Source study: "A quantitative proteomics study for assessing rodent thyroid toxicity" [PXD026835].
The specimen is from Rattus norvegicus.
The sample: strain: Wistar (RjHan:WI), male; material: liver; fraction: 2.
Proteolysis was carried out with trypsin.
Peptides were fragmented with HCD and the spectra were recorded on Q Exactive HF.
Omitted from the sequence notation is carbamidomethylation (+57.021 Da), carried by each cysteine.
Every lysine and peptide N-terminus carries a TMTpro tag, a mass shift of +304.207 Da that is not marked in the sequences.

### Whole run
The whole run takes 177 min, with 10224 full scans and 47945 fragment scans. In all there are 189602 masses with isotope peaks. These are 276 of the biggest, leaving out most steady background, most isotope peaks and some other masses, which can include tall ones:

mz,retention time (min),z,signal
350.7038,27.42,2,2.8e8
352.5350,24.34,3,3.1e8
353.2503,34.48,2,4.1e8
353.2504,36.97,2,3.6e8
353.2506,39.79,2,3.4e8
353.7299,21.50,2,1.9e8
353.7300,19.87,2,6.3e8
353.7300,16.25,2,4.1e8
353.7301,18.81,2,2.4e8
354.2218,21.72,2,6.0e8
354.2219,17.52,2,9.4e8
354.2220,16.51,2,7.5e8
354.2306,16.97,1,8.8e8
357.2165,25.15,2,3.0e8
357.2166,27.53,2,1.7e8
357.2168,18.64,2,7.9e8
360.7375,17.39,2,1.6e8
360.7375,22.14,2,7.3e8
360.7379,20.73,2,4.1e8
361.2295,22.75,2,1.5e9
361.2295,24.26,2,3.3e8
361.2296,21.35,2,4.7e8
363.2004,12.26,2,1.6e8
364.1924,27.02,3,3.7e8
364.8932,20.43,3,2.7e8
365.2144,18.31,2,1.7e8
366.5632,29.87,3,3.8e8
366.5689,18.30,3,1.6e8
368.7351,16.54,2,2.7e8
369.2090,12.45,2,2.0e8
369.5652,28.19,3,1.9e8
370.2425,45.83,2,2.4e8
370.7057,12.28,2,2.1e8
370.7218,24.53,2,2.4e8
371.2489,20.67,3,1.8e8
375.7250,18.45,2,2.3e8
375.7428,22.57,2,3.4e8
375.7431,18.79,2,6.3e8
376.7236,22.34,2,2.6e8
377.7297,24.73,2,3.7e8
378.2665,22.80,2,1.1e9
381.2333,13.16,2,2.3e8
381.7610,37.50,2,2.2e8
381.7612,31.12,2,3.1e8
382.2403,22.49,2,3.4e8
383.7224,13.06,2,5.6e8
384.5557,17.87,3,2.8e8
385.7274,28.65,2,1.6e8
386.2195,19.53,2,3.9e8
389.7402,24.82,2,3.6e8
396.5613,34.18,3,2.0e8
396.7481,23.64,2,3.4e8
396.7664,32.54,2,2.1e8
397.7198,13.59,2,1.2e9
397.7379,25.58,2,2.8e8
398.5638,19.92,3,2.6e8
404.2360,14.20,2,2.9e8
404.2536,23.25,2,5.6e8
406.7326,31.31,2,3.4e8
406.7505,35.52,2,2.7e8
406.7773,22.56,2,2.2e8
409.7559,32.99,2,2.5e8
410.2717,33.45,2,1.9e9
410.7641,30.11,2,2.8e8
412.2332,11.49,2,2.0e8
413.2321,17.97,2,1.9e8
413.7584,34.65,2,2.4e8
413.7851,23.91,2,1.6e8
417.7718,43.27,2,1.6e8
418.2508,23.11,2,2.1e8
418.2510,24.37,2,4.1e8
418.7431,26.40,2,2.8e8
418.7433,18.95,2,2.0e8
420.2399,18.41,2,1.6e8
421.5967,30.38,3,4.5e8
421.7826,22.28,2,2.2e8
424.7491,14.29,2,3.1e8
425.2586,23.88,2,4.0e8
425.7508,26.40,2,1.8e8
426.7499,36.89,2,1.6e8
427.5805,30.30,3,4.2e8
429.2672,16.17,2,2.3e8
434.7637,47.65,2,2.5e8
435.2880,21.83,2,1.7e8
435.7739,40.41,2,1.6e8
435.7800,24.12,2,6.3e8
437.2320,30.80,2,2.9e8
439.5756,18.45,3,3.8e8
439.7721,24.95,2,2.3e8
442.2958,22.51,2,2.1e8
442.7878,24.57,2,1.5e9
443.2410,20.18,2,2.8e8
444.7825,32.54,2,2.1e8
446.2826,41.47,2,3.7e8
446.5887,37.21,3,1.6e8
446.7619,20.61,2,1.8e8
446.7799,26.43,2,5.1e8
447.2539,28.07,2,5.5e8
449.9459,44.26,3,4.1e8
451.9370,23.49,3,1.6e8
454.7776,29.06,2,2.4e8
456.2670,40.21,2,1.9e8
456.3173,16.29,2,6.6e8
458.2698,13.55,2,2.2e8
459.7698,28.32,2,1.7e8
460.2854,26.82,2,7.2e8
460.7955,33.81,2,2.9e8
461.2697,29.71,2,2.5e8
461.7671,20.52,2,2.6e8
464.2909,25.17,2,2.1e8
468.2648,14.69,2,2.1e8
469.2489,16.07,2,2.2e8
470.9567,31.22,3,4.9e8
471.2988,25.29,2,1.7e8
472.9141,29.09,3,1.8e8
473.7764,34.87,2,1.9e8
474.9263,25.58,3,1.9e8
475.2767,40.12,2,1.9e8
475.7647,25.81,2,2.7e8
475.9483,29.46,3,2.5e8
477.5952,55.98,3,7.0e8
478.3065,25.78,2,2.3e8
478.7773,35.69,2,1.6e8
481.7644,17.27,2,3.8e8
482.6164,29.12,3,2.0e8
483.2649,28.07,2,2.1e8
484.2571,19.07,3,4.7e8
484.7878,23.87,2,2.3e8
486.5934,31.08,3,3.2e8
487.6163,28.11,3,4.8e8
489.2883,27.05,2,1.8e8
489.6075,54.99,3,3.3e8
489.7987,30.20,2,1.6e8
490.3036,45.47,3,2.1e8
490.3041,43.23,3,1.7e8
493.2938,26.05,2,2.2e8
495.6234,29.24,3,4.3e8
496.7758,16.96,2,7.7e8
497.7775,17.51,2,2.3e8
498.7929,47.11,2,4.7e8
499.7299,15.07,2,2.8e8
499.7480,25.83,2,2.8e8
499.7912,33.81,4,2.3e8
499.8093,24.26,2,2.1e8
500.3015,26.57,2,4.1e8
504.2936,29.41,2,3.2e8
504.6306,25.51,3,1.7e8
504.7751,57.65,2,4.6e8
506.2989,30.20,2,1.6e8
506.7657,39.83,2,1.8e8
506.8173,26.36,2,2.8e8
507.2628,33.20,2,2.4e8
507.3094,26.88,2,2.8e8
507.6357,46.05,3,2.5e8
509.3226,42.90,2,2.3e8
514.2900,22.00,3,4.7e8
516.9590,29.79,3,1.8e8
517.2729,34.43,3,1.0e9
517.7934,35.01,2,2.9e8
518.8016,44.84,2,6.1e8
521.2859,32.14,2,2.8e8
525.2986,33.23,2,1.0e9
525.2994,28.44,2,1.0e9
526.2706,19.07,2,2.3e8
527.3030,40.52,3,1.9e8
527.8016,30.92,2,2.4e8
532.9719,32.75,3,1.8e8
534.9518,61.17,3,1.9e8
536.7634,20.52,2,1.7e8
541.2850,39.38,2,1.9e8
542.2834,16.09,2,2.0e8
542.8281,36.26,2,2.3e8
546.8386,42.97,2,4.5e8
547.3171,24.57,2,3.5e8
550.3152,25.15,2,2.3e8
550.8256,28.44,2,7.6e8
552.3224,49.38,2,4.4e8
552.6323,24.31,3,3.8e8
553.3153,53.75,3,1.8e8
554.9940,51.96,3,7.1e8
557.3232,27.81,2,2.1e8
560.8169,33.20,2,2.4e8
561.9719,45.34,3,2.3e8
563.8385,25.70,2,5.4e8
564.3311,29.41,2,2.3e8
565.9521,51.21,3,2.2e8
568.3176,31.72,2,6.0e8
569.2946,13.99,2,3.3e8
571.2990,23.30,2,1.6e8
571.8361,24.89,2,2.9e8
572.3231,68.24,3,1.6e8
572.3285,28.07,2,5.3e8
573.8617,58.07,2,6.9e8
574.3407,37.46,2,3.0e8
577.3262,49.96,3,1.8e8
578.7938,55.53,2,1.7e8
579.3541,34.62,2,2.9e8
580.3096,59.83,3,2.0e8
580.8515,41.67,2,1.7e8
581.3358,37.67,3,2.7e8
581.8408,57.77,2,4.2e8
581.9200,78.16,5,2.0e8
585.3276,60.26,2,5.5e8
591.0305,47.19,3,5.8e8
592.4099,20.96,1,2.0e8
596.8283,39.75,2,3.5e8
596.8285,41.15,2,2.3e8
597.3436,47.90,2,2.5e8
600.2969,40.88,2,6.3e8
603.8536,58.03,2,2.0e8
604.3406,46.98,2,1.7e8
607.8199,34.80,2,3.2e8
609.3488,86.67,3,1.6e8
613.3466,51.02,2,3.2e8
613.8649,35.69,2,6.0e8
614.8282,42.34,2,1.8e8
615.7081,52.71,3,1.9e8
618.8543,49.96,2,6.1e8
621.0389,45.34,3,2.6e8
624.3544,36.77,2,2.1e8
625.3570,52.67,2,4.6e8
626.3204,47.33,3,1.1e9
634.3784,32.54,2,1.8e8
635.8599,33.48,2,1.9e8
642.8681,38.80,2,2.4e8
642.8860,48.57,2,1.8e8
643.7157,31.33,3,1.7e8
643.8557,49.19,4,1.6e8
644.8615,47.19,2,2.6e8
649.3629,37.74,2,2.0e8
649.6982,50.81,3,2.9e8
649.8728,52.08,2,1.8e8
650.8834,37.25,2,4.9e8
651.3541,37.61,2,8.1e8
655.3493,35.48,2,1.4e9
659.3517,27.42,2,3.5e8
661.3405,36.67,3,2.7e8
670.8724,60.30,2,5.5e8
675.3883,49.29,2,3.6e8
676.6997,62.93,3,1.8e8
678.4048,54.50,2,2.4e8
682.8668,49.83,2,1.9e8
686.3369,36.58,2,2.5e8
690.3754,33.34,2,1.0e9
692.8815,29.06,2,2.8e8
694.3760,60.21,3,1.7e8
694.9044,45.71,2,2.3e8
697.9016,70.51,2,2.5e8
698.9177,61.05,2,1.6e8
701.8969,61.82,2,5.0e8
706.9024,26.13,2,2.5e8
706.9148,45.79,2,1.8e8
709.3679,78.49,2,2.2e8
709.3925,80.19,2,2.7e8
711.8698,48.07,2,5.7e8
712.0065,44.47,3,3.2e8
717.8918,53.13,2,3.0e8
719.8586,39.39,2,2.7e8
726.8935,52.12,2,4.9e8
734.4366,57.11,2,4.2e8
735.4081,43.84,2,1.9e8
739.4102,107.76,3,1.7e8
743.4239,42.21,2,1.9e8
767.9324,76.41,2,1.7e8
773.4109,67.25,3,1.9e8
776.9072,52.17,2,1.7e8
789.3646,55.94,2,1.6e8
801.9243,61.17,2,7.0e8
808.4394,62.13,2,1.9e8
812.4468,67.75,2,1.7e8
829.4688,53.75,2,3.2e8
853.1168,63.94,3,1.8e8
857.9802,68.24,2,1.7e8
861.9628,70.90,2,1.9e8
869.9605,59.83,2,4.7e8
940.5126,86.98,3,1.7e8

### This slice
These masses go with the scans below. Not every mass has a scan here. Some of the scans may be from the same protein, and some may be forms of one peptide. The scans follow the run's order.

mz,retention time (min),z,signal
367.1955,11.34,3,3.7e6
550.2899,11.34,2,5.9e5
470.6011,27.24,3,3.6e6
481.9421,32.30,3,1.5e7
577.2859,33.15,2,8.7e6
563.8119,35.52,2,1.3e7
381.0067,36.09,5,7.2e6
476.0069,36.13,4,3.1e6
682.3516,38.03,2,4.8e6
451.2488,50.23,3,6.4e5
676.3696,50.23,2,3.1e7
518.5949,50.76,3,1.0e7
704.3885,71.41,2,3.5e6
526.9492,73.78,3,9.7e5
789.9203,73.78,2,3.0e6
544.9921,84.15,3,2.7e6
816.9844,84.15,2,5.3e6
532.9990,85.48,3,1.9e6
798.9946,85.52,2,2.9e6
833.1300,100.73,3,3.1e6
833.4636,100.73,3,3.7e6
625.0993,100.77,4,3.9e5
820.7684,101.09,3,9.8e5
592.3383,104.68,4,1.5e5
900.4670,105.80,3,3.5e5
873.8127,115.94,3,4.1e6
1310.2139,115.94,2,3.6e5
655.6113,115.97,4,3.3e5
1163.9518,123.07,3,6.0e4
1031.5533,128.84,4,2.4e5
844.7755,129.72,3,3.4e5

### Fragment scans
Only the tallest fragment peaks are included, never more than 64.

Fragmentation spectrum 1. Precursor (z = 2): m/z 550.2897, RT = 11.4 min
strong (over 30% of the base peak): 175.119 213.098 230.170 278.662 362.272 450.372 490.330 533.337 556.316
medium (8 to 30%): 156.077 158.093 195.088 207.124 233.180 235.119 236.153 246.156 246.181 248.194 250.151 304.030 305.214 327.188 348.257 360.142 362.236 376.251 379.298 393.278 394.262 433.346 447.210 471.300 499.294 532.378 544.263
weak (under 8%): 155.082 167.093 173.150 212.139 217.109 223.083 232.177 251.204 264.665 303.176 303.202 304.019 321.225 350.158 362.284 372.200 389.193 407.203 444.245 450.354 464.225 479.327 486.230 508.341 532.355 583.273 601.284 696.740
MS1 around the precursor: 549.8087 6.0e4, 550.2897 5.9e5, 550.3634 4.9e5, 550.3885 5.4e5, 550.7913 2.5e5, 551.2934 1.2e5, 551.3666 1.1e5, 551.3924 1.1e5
Possible peptides: {"GHGPPHGH": "99%"}
Protein: Histidine-rich glycoprotein (Hrg, Q99PS8)
Ion assignments: y(1) = 156.077, y(2)-H2O = 195.088, y(2) = 213.098, intact tag = 305.214, b(4)++ = 327.188, y(3) = 350.158, b(1) = 362.236, b(6)++ = 444.245, y(4) = 447.210, a(2) = 471.300, b(2) = 499.294, y(5) = 544.263, b(3) = 556.316, y(6) = 601.284

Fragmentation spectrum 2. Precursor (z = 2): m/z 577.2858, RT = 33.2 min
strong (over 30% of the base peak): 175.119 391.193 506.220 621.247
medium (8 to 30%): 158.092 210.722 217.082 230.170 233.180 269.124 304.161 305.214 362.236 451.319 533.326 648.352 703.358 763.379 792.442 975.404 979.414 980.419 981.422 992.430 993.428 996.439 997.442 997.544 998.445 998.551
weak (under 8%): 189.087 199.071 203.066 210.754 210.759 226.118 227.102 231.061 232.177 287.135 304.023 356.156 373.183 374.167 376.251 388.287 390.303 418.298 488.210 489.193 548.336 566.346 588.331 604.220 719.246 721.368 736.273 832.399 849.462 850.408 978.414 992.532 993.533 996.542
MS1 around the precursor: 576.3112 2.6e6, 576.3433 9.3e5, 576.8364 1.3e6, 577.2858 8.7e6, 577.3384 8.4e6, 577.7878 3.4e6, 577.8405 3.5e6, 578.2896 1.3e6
Possible peptides: {"LDDDSER": "99%"}
Protein: Cullin-associated NEDD8-dissociated protein 1 (Cand1, P97536) (or a close relative)
Ion assignments: y(1)-NH3 = 158.092, y(1) = 175.119, internal-SE-CO = 189.087, internal-SE-H2O = 199.071, internal-DS = 203.066, internal-SE = 217.082, internal-DD = 231.061, y(2)-NH3 = 287.135, y(2) = 304.161, intact tag = 305.214, y(3)-H2O = 373.183, y(3)-NH3 = 374.167, a(1) = 390.303, y(3) = 391.193, b(1) = 418.298, y(4)-H2O = 488.210, y(4)-NH3 = 489.193, y(4) = 506.220, b(2) = 533.326, y(5)-NH3 = 604.220, y(5) = 621.247, b(3) = 648.352, y(6)-NH3 = 719.246, y(6) = 736.273, b(4) = 763.379, b(5)-H2O = 832.399, b(5) = 850.408

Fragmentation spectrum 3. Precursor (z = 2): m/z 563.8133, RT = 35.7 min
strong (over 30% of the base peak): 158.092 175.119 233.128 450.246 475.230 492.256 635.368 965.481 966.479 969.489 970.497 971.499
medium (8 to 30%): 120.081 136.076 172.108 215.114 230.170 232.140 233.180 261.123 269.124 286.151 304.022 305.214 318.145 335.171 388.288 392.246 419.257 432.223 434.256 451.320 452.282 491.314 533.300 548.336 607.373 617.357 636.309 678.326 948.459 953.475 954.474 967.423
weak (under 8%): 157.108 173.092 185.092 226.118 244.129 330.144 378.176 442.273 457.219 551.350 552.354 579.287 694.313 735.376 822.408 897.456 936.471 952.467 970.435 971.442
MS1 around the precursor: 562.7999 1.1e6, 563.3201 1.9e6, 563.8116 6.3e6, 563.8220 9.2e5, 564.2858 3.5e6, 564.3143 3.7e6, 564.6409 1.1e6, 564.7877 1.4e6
Possible peptides: {"SVGSPYGR": "99%"}
Protein: 3-oxo-5-alpha-steroid 4-dehydrogenase 1 (Srd5a1, P24008)
Ion assignments: Imm-Y = 136.076, y(1)-H2O = 157.108, y(1)-NH3 = 158.092, y(1) = 175.119, y(2)-NH3 = 215.114, internal-VGS-H2O = 226.118, y(2) = 232.140, internal-VGS = 244.129, intact tag = 305.214, internal-PYG = 318.145, y(3)-NH3 = 378.176, b(1) = 392.246, y(4)-NH3 = 475.230, b(2) = 491.314, y(4) = 492.256, b(3) = 548.336, y(5) = 579.287, a(4) = 607.373, b(4)-H2O = 617.357, b(4) = 635.368, y(6) = 636.309, y(7) = 735.376

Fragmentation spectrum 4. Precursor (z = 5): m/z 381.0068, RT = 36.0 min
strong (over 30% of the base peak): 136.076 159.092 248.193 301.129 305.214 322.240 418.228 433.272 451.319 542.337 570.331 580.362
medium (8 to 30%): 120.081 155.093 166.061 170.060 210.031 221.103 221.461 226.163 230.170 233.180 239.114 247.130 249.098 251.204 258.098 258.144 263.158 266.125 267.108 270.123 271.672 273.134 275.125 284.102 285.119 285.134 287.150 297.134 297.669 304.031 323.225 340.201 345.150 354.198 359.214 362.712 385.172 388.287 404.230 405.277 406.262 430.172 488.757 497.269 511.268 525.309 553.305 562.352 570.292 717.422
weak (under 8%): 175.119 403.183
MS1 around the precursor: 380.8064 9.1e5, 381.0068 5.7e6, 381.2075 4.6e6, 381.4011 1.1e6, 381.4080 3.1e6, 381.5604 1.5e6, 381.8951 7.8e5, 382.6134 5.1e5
Possible peptides: {"QHHQWYHEK": "99%"}
Protein: 3-oxo-5-alpha-steroid 4-dehydrogenase 1 (Srd5a1, P24008)
Ion assignments: Imm-Y = 136.076, Imm-W = 159.092, y(1)++ = 226.163, internal-HE-CO = 239.114, internal-HH-CO = 247.130, internal-HE-H2O = 249.098, internal-HQ = 266.125, internal-HE = 267.108, internal-YH-CO = 273.134, internal-HH = 275.125, internal-YH = 301.129, intact tag = 305.214, b(3)++ = 354.198, y(3)++ = 359.214, internal-HHQ = 403.183, a(1) = 405.277, b(4)++ = 418.228, internal-YHE = 430.172, b(1) = 433.272, y(1) = 451.319, b(5)++ = 511.268, a(2) = 542.337, b(2)-NH3 = 553.305, y(2)-H2O = 562.352, b(2) = 570.331, y(2) = 580.362, y(3) = 717.422

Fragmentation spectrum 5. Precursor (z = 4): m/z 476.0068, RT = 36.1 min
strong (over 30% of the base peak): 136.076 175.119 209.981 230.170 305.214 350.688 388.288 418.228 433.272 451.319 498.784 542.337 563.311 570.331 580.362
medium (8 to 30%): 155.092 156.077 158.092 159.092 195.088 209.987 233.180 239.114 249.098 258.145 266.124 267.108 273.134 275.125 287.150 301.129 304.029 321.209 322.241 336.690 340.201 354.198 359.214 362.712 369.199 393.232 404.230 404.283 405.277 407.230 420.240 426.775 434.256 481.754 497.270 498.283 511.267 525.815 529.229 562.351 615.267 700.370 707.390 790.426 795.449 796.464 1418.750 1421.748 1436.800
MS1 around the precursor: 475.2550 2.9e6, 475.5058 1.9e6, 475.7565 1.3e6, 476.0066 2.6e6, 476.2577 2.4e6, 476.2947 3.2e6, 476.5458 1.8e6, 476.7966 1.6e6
Same neutral mass as scan 4, at another charge and at about the same time. The peaks in common include scan 4's b(1), b(2), b(3)++, b(4)++, b(5)++, y(1), y(2) and y(3)++.
Possible peptides: {"QHHQWYHEK": "99%"}
Protein: 3-oxo-5-alpha-steroid 4-dehydrogenase 1 (Srd5a1, P24008)
Ion assignments: Imm-Y = 136.076, Imm-W = 159.092, intact tag = 305.214, b(3)++ = 354.198, y(3)++ = 359.214, a(1) = 405.277, b(4)++ = 418.228, b(1) = 433.272, y(1) = 451.319, b(5)++ = 511.267, a(2) = 542.337, y(2)-H2O = 562.351, b(2) = 570.331, y(2) = 580.362, internal-HQWY = 615.267, b(3) = 707.390

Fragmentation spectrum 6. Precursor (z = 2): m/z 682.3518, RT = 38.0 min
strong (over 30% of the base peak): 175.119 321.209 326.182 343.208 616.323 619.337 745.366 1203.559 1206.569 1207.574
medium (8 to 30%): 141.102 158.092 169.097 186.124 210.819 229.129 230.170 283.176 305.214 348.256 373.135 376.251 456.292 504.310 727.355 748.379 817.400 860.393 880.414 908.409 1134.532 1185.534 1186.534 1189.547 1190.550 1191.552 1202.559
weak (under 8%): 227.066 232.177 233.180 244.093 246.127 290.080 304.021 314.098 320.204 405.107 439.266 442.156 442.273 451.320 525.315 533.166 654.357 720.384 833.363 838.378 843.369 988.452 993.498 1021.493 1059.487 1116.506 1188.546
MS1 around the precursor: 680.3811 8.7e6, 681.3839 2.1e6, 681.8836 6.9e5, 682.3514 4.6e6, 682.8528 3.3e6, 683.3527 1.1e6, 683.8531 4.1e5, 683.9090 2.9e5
Possible peptides: {"AQDECLPAR": "99%"}
Protein: a variant or close relative of Histidine-rich glycoprotein (Hrg, Q99PS8)
Ion assignments: internal-PA-CO = 141.102, y(1)-NH3 = 158.092, internal-PA = 169.097, y(1) = 175.119, y(2)-NH3 = 229.129, internal-QD = 244.093, internal-EC = 290.080, intact tag = 305.214, y(3)-NH3 = 326.182, y(3) = 343.208, a(1) = 348.256, internal-QDE = 373.135, b(1) = 376.251, internal-DEC = 405.107, y(4)-NH3 = 439.266, y(4) = 456.292, b(2) = 504.310, internal-QDEC = 533.166, y(5) = 616.323, b(3) = 619.337, a(4) = 720.384, y(6)-H2O = 727.355, y(6) = 745.366, b(4) = 748.379, y(7)-NH3 = 843.369, y(7) = 860.393, a(5) = 880.414, b(5) = 908.409, y(8) = 988.452, a(6) = 993.498, b(6) = 1021.493

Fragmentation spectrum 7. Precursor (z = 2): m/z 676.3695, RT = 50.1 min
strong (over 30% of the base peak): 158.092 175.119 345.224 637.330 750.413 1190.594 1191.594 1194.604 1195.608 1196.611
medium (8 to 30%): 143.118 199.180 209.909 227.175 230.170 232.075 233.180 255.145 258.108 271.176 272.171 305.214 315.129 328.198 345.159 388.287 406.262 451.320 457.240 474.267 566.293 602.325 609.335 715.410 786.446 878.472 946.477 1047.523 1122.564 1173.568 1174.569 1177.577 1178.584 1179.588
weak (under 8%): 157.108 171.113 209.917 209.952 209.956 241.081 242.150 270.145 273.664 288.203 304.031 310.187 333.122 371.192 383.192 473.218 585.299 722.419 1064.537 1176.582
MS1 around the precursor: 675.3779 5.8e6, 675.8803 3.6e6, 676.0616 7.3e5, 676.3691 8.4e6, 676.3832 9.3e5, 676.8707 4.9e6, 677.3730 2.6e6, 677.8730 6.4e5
Possible peptides: {"TCALQEGLR": "99%"}
Protein: Formimidoyltransferase-cyclodeaminase (Ftcd, O88618)
Ion assignments: y(1)-H2O = 157.108, y(1)-NH3 = 158.092, y(1) = 175.119, y(2)-NH3 = 271.176, y(2) = 288.203, intact tag = 305.214, internal-QEG = 315.129, y(3)-NH3 = 328.198, internal-CAL = 345.159, y(3) = 345.224, internal-LQE = 371.192, b(1) = 406.262, y(4)-NH3 = 457.240, internal-CALQ = 473.218, y(4) = 474.267, b(2) = 566.293, y(5)-NH3 = 585.299, y(5) = 602.325, a(3) = 609.335, b(3) = 637.330, y(6) = 715.410, a(4) = 722.419, b(4) = 750.413, y(7) = 786.446, b(5) = 878.472, y(8) = 946.477, b(7) = 1064.537

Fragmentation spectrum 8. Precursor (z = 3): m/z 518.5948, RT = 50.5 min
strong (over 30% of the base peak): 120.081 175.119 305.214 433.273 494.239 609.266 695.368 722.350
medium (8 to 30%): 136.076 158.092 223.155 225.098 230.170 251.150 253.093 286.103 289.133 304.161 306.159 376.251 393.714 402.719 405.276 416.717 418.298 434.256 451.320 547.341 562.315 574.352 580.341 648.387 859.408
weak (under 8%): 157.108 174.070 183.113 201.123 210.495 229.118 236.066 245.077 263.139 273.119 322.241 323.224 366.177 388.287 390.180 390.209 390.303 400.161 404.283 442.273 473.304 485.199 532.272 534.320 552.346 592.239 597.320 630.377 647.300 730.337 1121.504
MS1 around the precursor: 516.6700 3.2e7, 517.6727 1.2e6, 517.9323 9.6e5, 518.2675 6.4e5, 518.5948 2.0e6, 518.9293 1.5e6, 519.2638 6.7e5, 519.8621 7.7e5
Possible peptides: {"QFDHLDSTMR": "99%"}
Protein: Formimidoyltransferase-cyclodeaminase (Ftcd, O88618)
Ion assignments: Imm-F = 120.081, y(1)-H2O = 157.108, y(1)-NH3 = 158.092, y(1) = 175.119, internal-LD-CO = 201.123, internal-HL-CO = 223.155, internal-DH-CO = 225.098, internal-LD = 229.118, internal-HL = 251.150, internal-DH = 253.093, y(2)-NH3 = 289.133, intact tag = 305.214, y(2) = 306.159, internal-DHL = 366.177, y(3)-NH3 = 390.180, internal-FDH = 400.161, a(1) = 405.276, b(4)++ = 416.717, b(1) = 433.273, y(4) = 494.239, a(2) = 552.346, b(2) = 580.341, y(5)-NH3 = 592.239, y(5) = 609.266, b(3) = 695.368, y(6) = 722.350, y(7) = 859.408, y(9) = 1121.504

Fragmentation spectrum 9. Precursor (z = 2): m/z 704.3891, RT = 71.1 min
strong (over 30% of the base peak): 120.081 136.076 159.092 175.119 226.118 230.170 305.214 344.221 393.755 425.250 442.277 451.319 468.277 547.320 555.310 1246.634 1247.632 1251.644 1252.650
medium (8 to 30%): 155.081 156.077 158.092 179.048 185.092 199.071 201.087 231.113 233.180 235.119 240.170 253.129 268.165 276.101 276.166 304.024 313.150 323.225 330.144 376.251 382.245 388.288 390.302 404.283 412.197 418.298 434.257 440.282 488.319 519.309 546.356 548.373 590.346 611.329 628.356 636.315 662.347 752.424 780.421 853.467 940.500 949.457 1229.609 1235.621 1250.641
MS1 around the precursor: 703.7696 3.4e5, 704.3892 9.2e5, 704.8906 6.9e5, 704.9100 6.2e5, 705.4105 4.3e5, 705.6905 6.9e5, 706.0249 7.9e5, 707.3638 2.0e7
Possible peptides: {"YSPQWPGIR": "99%"}
Protein: 3-oxo-5-alpha-steroid 4-dehydrogenase 1 (Srd5a1, P24008)
Ion assignments: Imm-Y = 136.076, y(1)-NH3 = 158.092, Imm-W = 159.092, y(1) = 175.119, internal-PGI = 268.165, intact tag = 305.214, internal-SPQ = 313.150, internal-PQW = 412.197, y(4)-NH3 = 425.250, a(1) = 440.282, y(4) = 442.277, b(1) = 468.277, b(2) = 555.310, y(5)-NH3 = 611.329, y(5) = 628.356, a(4) = 752.424, b(4) = 780.421, y(7) = 853.467, y(8) = 940.500

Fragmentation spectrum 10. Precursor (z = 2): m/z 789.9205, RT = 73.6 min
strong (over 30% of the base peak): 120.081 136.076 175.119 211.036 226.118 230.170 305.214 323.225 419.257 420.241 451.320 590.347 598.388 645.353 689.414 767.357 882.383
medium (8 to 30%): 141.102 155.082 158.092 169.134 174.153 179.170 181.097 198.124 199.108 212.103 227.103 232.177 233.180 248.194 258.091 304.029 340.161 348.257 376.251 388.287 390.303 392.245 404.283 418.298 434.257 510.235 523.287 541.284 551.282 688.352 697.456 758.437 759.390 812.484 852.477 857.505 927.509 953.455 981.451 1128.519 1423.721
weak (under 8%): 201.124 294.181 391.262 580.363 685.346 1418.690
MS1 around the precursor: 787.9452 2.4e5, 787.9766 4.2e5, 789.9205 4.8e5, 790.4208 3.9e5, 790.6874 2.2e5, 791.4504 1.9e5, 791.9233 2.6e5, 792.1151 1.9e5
Possible peptides: {"DMTDDVFK": "99%"}
Protein: Formimidoyltransferase-cyclodeaminase (Ftcd, O88618)
Ion assignments: Imm-F = 120.081, intact tag = 305.214, a(1) = 392.245, b(1) = 420.241, y(1) = 451.320, a(2) = 523.287, b(2) = 551.282, y(2) = 598.388, y(3) = 697.456, b(4) = 767.357, y(4) = 812.484, b(5) = 882.383, y(5) = 927.509, a(6) = 953.455, b(6) = 981.451, b(7) = 1128.519

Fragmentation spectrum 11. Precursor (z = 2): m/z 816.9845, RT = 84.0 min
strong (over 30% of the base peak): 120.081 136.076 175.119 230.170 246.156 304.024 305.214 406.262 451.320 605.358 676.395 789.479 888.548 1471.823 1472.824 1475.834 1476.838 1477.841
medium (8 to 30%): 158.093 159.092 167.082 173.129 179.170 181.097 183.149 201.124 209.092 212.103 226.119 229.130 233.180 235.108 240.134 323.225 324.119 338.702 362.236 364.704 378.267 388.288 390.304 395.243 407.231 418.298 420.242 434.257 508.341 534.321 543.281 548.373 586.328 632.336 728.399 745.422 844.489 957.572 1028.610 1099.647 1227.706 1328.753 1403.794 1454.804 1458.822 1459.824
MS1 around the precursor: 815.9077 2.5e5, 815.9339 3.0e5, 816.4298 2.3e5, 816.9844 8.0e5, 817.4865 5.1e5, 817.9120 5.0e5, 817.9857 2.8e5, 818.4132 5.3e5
Possible peptides: {"TQAALVLGSLEAR": "99%"}
Protein: Formimidoyltransferase-cyclodeaminase (Ftcd, O88618)
Ion assignments: y(1)-NH3 = 158.093, y(1) = 175.119, y(2)-NH3 = 229.130, y(2) = 246.156, intact tag = 305.214, y(7)-NH3++ = 364.704, a(1) = 378.267, b(1) = 406.262, b(2) = 534.321, b(3) = 605.358, y(6) = 632.336, b(4) = 676.395, y(7)-NH3 = 728.399, y(7) = 745.422, b(5) = 789.479, y(8) = 844.489, b(6) = 888.548, y(9) = 957.572, y(10) = 1028.610, y(11) = 1099.647, y(12) = 1227.706

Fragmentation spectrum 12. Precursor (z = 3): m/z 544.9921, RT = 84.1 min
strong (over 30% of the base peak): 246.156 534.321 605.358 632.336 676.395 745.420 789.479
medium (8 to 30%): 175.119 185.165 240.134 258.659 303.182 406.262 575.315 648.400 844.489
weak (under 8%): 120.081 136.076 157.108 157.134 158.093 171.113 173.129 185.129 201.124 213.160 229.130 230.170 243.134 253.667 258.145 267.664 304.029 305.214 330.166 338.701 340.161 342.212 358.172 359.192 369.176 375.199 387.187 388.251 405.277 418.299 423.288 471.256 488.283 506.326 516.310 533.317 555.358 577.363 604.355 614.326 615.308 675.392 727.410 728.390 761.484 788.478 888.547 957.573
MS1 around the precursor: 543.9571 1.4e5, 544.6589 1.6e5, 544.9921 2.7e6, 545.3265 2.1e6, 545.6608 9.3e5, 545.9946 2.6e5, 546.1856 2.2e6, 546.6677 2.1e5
The same neutral mass as scan 11, in a different charge state and at about the same time. The peaks in common include that scan's b(5), b(6), y(1), y(2), y(6), y(7), y(8) and y(9).
Possible peptides: {"TQAALVLGSLEAR": "99%"}
Protein: Formimidoyltransferase-cyclodeaminase (Ftcd, O88618)
Ion assignments: y(1)-H2O = 157.108, internal-AL-CO = 157.134, y(1)-NH3 = 158.093, internal-LG = 171.113, internal-SL-CO = 173.129, y(1) = 175.119, internal-AL = 185.129, internal-LV-CO = 185.165, internal-SL = 201.124, internal-LV = 213.160, y(2)-NH3 = 229.130, internal-LGS-H2O = 240.134, internal-LE = 243.134, y(2) = 246.156, internal-LGS = 258.145, intact tag = 305.214, internal-SLE = 330.166, y(3)-NH3 = 358.172, y(3) = 375.199, internal-GSLE = 387.187, b(1) = 406.262, y(4)-NH3 = 471.256, y(4) = 488.283, a(2) = 506.326, b(2)-H2O = 516.310, b(2) = 534.321, y(5) = 575.315, a(3) = 577.363, b(3) = 605.358, y(6)-H2O = 614.326, y(6)-NH3 = 615.308, y(6) = 632.336, a(4) = 648.400, b(4) = 676.395, y(7)-H2O = 727.410, y(7)-NH3 = 728.390, y(7) = 745.420, a(5) = 761.484, b(5) = 789.479, y(8) = 844.489, b(6) = 888.547, y(9) = 957.573

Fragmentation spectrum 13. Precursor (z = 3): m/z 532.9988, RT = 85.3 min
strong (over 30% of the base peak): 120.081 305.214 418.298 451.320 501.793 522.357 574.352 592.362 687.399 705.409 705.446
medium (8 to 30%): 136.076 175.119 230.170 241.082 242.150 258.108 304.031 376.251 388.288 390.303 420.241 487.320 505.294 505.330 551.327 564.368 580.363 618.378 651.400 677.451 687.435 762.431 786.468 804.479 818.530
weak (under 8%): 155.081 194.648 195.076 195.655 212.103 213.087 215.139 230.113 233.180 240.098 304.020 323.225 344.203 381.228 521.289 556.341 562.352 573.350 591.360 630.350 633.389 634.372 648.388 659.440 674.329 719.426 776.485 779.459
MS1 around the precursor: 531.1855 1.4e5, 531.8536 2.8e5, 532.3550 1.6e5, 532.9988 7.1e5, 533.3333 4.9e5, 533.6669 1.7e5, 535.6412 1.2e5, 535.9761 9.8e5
Possible peptides: {"ISSLLQEAK": "99%"}
Protein: Formimidoyltransferase-cyclodeaminase (Ftcd, O88618)
Ion assignments: internal-QE-CO = 230.113, internal-QE-H2O = 240.098, internal-LQ = 242.150, internal-QE = 258.108, intact tag = 305.214, y(4)-H2O++ = 381.228, a(1) = 390.303, b(1) = 418.298, y(1) = 451.320, b(2)-H2O = 487.320, b(2) = 505.330, y(2) = 522.357, a(3) = 564.368, b(3)-H2O = 574.352, b(3) = 592.362, y(3)-H2O = 633.389, y(3)-NH3 = 634.372, y(3) = 651.400, a(4) = 677.451, b(4)-H2O = 687.435, b(4) = 705.446, y(4)-NH3 = 762.431, y(4) = 779.459, b(5) = 818.530

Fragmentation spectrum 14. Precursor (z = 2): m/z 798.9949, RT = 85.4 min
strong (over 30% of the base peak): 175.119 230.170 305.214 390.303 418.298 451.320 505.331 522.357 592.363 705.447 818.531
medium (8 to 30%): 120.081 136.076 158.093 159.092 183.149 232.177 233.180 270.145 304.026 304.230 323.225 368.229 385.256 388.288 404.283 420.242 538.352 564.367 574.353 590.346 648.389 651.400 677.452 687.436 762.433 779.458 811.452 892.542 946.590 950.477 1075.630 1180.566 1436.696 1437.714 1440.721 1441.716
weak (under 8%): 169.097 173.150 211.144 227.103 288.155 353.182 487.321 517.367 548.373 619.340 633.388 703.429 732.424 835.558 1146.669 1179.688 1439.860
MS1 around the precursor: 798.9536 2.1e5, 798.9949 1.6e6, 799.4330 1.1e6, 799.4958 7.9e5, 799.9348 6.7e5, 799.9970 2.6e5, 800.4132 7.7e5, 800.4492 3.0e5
Same neutral mass as scan 13, in a different charge state and at about the same time. The peaks in common include scan 13's b(2), b(3), b(4), b(5), y(1), y(2), y(3) and y(4).
Possible peptides: {"ISSLLQEAK": "99%"}
Protein: Formimidoyltransferase-cyclodeaminase (Ftcd, O88618)
Ion assignments: internal-SSL-H2O = 270.145, internal-SSL = 288.155, intact tag = 305.214, a(1) = 390.303, b(1) = 418.298, y(1) = 451.320, b(2)-H2O = 487.321, b(2) = 505.331, y(2) = 522.357, a(3) = 564.367, b(3)-H2O = 574.353, y(8)++ = 590.346, b(3) = 592.363, y(3)-H2O = 633.388, y(3) = 651.400, a(4) = 677.452, b(4)-H2O = 687.436, b(4) = 705.447, y(4)-NH3 = 762.433, y(4) = 779.458, b(5) = 818.531, y(5) = 892.542, b(6) = 946.590, b(7) = 1075.630, b(8) = 1146.669, y(8) = 1179.688

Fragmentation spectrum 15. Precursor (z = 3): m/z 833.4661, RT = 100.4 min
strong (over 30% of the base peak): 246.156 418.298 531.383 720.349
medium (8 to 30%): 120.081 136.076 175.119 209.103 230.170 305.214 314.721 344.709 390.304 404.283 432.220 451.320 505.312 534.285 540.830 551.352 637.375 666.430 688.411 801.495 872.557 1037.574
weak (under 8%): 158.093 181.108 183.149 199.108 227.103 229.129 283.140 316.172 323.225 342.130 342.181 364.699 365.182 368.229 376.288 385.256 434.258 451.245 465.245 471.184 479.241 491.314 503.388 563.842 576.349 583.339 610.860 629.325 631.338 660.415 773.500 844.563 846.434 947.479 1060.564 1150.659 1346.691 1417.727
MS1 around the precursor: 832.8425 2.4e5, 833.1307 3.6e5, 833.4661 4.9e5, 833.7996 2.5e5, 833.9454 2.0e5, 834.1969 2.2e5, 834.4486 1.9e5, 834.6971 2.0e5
Possible peptides: {"LIPPFHAASAQLTSLVDADAR selected as M+1": "99%"}
Protein: Formimidoyltransferase-cyclodeaminase (Ftcd, O88618)
Ion assignments: Imm-F = 120.081, y(1)-NH3 = 158.093, y(1) = 175.119, internal-HA-CO = 181.108, internal-HA = 209.103, y(2)-NH3 = 229.129, y(2) = 246.156, intact tag = 305.214, internal-PPF = 342.181, a(1) = 390.304, b(1) = 418.298, y(4) = 432.220, internal-PPFH = 479.241, a(2) = 503.388, b(6)++ = 505.312, b(2) = 531.383, b(7)++ = 540.830, b(8)++ = 576.349, b(9)-H2O++ = 610.860, a(5) = 844.563, y(8) = 846.434, b(5) = 872.557, y(9) = 947.479, y(10) = 1060.564, y(13) = 1346.691, y(14) = 1417.727

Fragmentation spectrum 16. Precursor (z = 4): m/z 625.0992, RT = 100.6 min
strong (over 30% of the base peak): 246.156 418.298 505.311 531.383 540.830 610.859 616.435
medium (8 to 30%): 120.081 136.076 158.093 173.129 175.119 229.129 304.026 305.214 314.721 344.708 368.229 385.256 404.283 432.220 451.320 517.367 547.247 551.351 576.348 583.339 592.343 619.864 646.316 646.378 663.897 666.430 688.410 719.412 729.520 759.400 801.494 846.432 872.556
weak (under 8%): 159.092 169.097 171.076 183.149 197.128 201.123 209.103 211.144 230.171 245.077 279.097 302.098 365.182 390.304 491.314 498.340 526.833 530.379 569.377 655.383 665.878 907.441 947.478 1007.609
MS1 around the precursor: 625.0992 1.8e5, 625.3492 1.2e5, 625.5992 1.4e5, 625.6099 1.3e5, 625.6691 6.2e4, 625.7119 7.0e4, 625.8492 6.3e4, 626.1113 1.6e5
Possible peptides: {"LIPPFHAASAQLTSLVDADAR": "99%"}
Protein: Formimidoyltransferase-cyclodeaminase (Ftcd, O88618)
Ion assignments: Imm-F = 120.081, y(1)-NH3 = 158.093, internal-SL-CO = 173.129, y(1) = 175.119, internal-IP-CO = 183.149, internal-SL = 201.123, internal-HA = 209.103, internal-IP = 211.144, y(2)-NH3 = 229.129, y(2) = 246.156, internal-DAD = 302.098, intact tag = 305.214, a(1) = 390.304, b(1) = 418.298, y(4) = 432.220, b(6)++ = 505.311, b(2) = 531.383, b(7)++ = 540.830, y(5) = 547.247, b(8)++ = 576.348, b(9)-H2O++ = 610.859, b(9)++ = 619.864, y(6) = 646.316, b(10)-H2O++ = 646.378, b(10)++ = 655.383, b(11)++ = 719.412, y(7) = 759.400, y(8) = 846.432, b(5) = 872.556, y(9) = 947.478

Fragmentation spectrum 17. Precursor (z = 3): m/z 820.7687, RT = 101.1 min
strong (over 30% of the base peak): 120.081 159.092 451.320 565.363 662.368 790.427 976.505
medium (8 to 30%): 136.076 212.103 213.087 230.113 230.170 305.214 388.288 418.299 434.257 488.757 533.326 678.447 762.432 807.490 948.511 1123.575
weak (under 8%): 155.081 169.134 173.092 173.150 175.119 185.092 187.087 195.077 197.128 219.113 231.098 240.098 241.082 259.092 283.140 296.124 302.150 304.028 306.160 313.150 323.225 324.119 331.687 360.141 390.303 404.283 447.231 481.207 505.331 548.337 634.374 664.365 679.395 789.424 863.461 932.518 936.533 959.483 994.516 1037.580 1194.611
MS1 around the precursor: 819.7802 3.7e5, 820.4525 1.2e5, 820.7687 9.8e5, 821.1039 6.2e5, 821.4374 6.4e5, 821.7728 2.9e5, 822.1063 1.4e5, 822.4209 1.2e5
Possible peptides: {"EVEQWFATQTEELNK": "99%"}
Ion assignments: Imm-F = 120.081, internal-AT-H2O = 155.081, Imm-W = 159.092, internal-AT = 173.092, internal-TQ-H2O = 212.103, internal-TE-H2O = 213.087, internal-FA = 219.113, internal-TQ = 230.113, internal-TE = 231.098, internal-EE-H2O = 241.082, internal-EE = 259.092, intact tag = 305.214, internal-TEE = 360.141, b(1) = 434.257, y(1) = 451.320, a(2) = 505.331, b(2) = 533.326, y(2)-NH3 = 548.337, y(2) = 565.363, a(3) = 634.374, b(3) = 662.368, y(3) = 678.447, a(4) = 762.432, b(4) = 790.427, y(4) = 807.490, y(5) = 936.533, a(5) = 948.511, b(5)-NH3 = 959.483, b(5) = 976.505, y(6) = 1037.580, b(6) = 1123.575, b(7) = 1194.611

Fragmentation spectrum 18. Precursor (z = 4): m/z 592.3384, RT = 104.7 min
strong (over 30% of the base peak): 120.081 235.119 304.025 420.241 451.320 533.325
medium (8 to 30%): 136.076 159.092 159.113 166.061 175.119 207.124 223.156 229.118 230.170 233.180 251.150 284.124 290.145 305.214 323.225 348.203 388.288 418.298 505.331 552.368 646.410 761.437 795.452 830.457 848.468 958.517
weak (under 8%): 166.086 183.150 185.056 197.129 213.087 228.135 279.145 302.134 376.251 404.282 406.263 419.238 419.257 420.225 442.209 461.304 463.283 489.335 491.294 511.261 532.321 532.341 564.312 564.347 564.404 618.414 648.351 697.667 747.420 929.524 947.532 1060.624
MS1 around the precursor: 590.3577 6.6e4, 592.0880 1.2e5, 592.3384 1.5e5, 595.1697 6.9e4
Possible peptides: {"DLLDSVLPHLYNETK selected as M+1": "99%"}
Protein: Cullin-associated NEDD8-dissociated protein 1 (Cand1, P97536)
Ion assignments: Imm-Y = 136.076, internal-PH-CO = 207.124, internal-HL-CO = 223.156, internal-LD = 229.118, internal-PH = 235.119, internal-HL = 251.150, internal-DSV-H2O = 284.124, internal-DSV = 302.134, intact tag = 305.214, internal-LPH = 348.203, b(1) = 420.241, y(1) = 451.320, a(2) = 505.331, b(2) = 533.325, y(2) = 552.368, a(3) = 618.414, b(3) = 646.410, b(4) = 761.437, y(4) = 795.452, b(5)-H2O = 830.457, b(5) = 848.468, b(6)-H2O = 929.524, b(6) = 947.532, y(5) = 958.517, b(7) = 1060.624

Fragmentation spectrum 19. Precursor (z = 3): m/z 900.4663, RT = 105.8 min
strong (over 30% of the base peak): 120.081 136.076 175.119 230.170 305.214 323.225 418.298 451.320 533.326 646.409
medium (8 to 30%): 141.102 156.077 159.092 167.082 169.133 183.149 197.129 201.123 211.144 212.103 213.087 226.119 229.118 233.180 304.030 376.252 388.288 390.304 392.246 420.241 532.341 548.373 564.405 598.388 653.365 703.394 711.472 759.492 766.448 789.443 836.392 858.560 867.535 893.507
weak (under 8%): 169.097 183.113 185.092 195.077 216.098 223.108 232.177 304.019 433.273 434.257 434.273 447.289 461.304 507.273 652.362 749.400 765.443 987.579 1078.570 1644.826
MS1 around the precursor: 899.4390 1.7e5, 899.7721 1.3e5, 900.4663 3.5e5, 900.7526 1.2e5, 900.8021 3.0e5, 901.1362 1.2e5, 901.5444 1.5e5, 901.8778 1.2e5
Possible peptides: {"DSPVLFDFFEDSEPYRK": "90%"}
Protein: a variant or close relative of Histidine-rich glycoprotein (Hrg, Q99PS8)
Ion assignments: Imm-F = 120.081, Imm-Y = 136.076, intact tag = 305.214, a(1) = 392.246, b(1) = 420.241, y(4)++ = 434.273, y(1) = 451.320, b(2) = 507.273, b(4) = 703.394, y(4) = 867.535, b(7) = 1078.570

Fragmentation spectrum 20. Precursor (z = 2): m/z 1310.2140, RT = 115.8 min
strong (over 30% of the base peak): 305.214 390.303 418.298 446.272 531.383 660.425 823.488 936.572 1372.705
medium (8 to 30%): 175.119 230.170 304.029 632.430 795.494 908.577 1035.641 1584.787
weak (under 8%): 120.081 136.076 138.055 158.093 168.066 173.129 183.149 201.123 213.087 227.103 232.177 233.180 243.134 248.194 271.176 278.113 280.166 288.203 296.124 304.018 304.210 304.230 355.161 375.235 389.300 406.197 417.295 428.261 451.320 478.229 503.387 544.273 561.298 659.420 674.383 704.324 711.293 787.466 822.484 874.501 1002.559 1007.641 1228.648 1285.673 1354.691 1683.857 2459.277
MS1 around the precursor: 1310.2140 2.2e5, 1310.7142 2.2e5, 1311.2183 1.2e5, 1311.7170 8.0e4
Possible peptides: {"IIEYLVPDSGPEQSLLDASLR": "99%"}
Protein: Formimidoyltransferase-cyclodeaminase (Ftcd, O88618)
Ion assignments: Imm-Y = 136.076, y(1)-NH3 = 158.093, internal-SL-CO = 173.129, y(1) = 175.119, internal-SL = 201.123, internal-PD = 213.087, internal-PE = 227.103, internal-IE = 243.134, y(2)-NH3 = 271.176, y(2) = 288.203, intact tag = 305.214, internal-PEQ = 355.161, y(3) = 375.235, a(1) = 390.303, internal-IEY = 406.197, b(1) = 418.298, y(4)-H2O = 428.261, y(4) = 446.272, a(2) = 503.387, b(2) = 531.383, y(5)-NH3 = 544.273, y(5) = 561.298, a(3) = 632.430, b(3) = 660.425, y(6) = 674.383, y(7) = 787.466, a(4) = 795.494, b(4) = 823.488, y(8) = 874.501, a(5) = 908.577, b(5) = 936.572, y(9) = 1002.559, a(6) = 1007.641, b(6) = 1035.641, y(11) = 1228.648, y(12) = 1285.673, y(13)-H2O = 1354.691, y(13) = 1372.705, y(15) = 1584.787, y(16) = 1683.857

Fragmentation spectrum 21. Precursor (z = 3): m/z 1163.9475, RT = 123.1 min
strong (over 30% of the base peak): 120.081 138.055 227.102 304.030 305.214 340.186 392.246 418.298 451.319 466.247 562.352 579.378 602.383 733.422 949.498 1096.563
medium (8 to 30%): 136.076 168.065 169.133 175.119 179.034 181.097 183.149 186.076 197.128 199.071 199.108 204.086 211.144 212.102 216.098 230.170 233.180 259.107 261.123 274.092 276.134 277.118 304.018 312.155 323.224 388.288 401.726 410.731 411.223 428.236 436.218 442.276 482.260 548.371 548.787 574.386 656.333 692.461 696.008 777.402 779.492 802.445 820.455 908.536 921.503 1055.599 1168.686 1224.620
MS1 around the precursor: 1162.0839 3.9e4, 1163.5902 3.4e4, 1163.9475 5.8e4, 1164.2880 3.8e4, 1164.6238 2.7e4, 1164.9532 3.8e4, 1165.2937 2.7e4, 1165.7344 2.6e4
Possible peptides: {"SPLMSEFQSQISSNPELAAIFESIQK": "99%"}
Protein: Cullin-associated NEDD8-dissociated protein 1 (Cand1, P97536)
Ion assignments: Imm-F = 120.081, internal-PL-CO = 183.149, internal-PE-CO = 199.108, internal-PL = 211.144, internal-NP = 212.102, internal-QS = 216.098, internal-PE = 227.102, internal-EF-H2O = 259.107, internal-FQ = 276.134, internal-EF = 277.118, intact tag = 305.214, internal-PEL = 340.186, b(1) = 392.246, internal-PELA = 411.223, y(1) = 451.319, internal-PELAA = 482.260, y(2)-NH3 = 562.352, a(3) = 574.386, y(2) = 579.378, b(3) = 602.383, y(3) = 692.461, b(4) = 733.422, y(4) = 779.492, b(5)-H2O = 802.445, b(5) = 820.455, y(5) = 908.536, a(6) = 921.503, b(6) = 949.498, y(6) = 1055.599, b(7) = 1096.563, y(7) = 1168.686, b(8) = 1224.620

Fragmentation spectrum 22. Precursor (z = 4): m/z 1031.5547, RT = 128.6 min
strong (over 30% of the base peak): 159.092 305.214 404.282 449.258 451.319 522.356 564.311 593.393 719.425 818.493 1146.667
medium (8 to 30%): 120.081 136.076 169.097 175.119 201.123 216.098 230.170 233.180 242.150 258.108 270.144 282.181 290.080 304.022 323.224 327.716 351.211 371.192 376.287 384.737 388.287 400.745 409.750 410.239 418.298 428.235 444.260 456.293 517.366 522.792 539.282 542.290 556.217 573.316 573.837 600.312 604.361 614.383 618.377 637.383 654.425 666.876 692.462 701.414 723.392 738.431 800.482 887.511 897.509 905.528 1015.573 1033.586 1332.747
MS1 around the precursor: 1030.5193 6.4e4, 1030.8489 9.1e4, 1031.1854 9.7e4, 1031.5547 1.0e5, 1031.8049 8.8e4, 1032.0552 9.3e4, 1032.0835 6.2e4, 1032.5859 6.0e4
Possible peptides: {"LAETVSQLWPALQELAQCGNLSCLSDLQVAAK selected as M+1": "85%"}
Protein: Formimidoyltransferase-cyclodeaminase (Ftcd, O88618)
Ion assignments: Imm-W = 159.092, internal-PA = 169.097, internal-TV = 201.123, internal-SQ = 216.098, internal-QL = 242.150, internal-QE = 258.108, internal-PAL = 282.181, intact tag = 305.214, internal-LQE = 371.192, internal-PALQ = 410.239, b(1) = 418.298, y(1) = 451.319, y(2) = 522.356, internal-PALQE = 539.282, y(3) = 593.393, b(3) = 618.377, y(4) = 692.462, b(4)-H2O = 701.414, b(4) = 719.425, b(5)-H2O = 800.482, b(5) = 818.493, b(6)-H2O = 887.511, b(6) = 905.528, b(7)-H2O = 1015.573, b(7) = 1033.586, b(8) = 1146.667, b(9) = 1332.747

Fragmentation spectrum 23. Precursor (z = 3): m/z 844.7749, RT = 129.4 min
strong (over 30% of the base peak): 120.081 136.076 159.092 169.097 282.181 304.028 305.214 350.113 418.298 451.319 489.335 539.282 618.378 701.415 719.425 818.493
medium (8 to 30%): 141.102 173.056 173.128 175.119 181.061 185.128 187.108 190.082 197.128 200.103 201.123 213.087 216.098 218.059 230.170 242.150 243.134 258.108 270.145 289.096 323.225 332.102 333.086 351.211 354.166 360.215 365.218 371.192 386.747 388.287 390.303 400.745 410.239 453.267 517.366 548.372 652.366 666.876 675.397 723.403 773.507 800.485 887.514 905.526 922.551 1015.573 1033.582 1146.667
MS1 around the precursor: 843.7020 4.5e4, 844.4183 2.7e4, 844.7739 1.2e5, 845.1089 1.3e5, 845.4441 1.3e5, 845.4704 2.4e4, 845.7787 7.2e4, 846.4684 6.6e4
Possible peptides: {"LAETVSQLWPALQELAQCGN": "99%"}
Protein: Formimidoyltransferase-cyclodeaminase (Ftcd, O88618)
Ion assignments: internal-PA-CO = 141.102, Imm-W = 159.092, internal-PA = 169.097, y(2)-NH3 = 173.056, internal-TV-CO = 173.128, internal-AL = 185.128, internal-VS = 187.108, y(2) = 190.082, internal-AQ = 200.103, internal-TV = 201.123, internal-SQ = 216.098, internal-CG = 218.059, internal-QL = 242.150, internal-EL = 243.134, internal-QE = 258.108, internal-PAL = 282.181, internal-QC = 289.096, intact tag = 305.214, y(3)-H2O = 332.102, y(3)-NH3 = 333.086, y(3) = 350.113, internal-LQE = 371.192, a(1) = 390.303, internal-PALQ = 410.239, b(1) = 418.298, b(2) = 489.335, internal-PALQE = 539.282, b(3) = 618.378, internal-PALQEL = 652.366, b(4)-H2O = 701.415, b(4) = 719.425, b(5)-H2O = 800.485, b(5) = 818.493, b(6)-H2O = 887.514, b(6) = 905.526, b(7)-H2O = 1015.573, b(7) = 1033.582, b(8) = 1146.667

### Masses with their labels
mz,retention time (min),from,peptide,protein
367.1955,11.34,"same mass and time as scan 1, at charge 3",GHGPPHGH,Hrg
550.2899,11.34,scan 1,GHGPPHGH,Hrg
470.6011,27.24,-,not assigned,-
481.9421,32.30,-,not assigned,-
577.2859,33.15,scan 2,LDDDSER,Cand1 (or a close relative)
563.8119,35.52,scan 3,SVGSPYGR,Srd5a1
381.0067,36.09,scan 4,QHHQWYHEK,Srd5a1
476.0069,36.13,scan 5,QHHQWYHEK,Srd5a1
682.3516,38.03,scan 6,AQDECLPAR,a variant or close relative of Hrg
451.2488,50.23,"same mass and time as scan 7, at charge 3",TCALQEGLR,Ftcd
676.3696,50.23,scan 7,TCALQEGLR,Ftcd
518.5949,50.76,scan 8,QFDHLDSTMR,Ftcd
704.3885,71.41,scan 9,YSPQWPGIR,Srd5a1
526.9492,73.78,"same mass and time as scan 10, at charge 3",DMTDDVFK,Ftcd
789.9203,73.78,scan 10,DMTDDVFK,Ftcd
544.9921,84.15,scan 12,TQAALVLGSLEAR,Ftcd
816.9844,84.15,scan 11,TQAALVLGSLEAR,Ftcd
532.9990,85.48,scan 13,ISSLLQEAK,Ftcd
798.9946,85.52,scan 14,ISSLLQEAK,Ftcd
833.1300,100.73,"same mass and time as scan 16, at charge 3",LIPPFHAASAQLTSLVDADAR,Ftcd
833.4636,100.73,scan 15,LIPPFHAASAQLTSLVDADAR selected as M+1,Ftcd
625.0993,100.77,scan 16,LIPPFHAASAQLTSLVDADAR,Ftcd
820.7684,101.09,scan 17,EVEQWFATQTEELNK,-
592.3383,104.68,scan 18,DLLDSVLPHLYNETK selected as M+1,Cand1
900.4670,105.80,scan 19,DSPVLFDFFEDSEPYRK,a variant or close relative of Hrg
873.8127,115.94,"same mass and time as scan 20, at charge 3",IIEYLVPDSGPEQSLLDASLR,Ftcd
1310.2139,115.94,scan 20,IIEYLVPDSGPEQSLLDASLR,Ftcd
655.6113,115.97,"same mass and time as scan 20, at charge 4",IIEYLVPDSGPEQSLLDASLR,Ftcd
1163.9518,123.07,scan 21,SPLMSEFQSQISSNPELAAIFESIQK,Cand1
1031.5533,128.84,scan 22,LAETVSQLWPALQELAQCGNLSCLSDLQVAAK selected as M+1,Ftcd
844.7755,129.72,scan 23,LAETVSQLWPALQELAQCGN,Ftcd

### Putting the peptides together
- Scans 1, 6 and 19: 3 peptides of Histidine-rich glycoprotein (Hrg, Q99PS8) or of its close relatives.
- Scans 2, 18 and 21: 3 peptides of Cullin-associated NEDD8-dissociated protein 1 (Cand1, P97536). These scans cover residues 41-47, 1043-1057 and 1192-1217 of its 1230 residues. 1 of the peptides could also come from a close relative.
- Scans 3, 4, 5 and 9: 3 peptides of 3-oxo-5-alpha-steroid 4-dehydrogenase 1 (Srd5a1, P24008). These scans cover residues 33-49 and 235-243 of its 259 residues.
- Scans 7, 8, 10, 11, 12, 13, 14, 15, 16, 20, 22 and 23: 9 peptides of Formimidoyltransferase-cyclodeaminase (Ftcd, O88618). These scans cover residues 321-341, 383-392, 394-414, 437-445, 454-485, 504-511 and 518-539 of its 541 residues.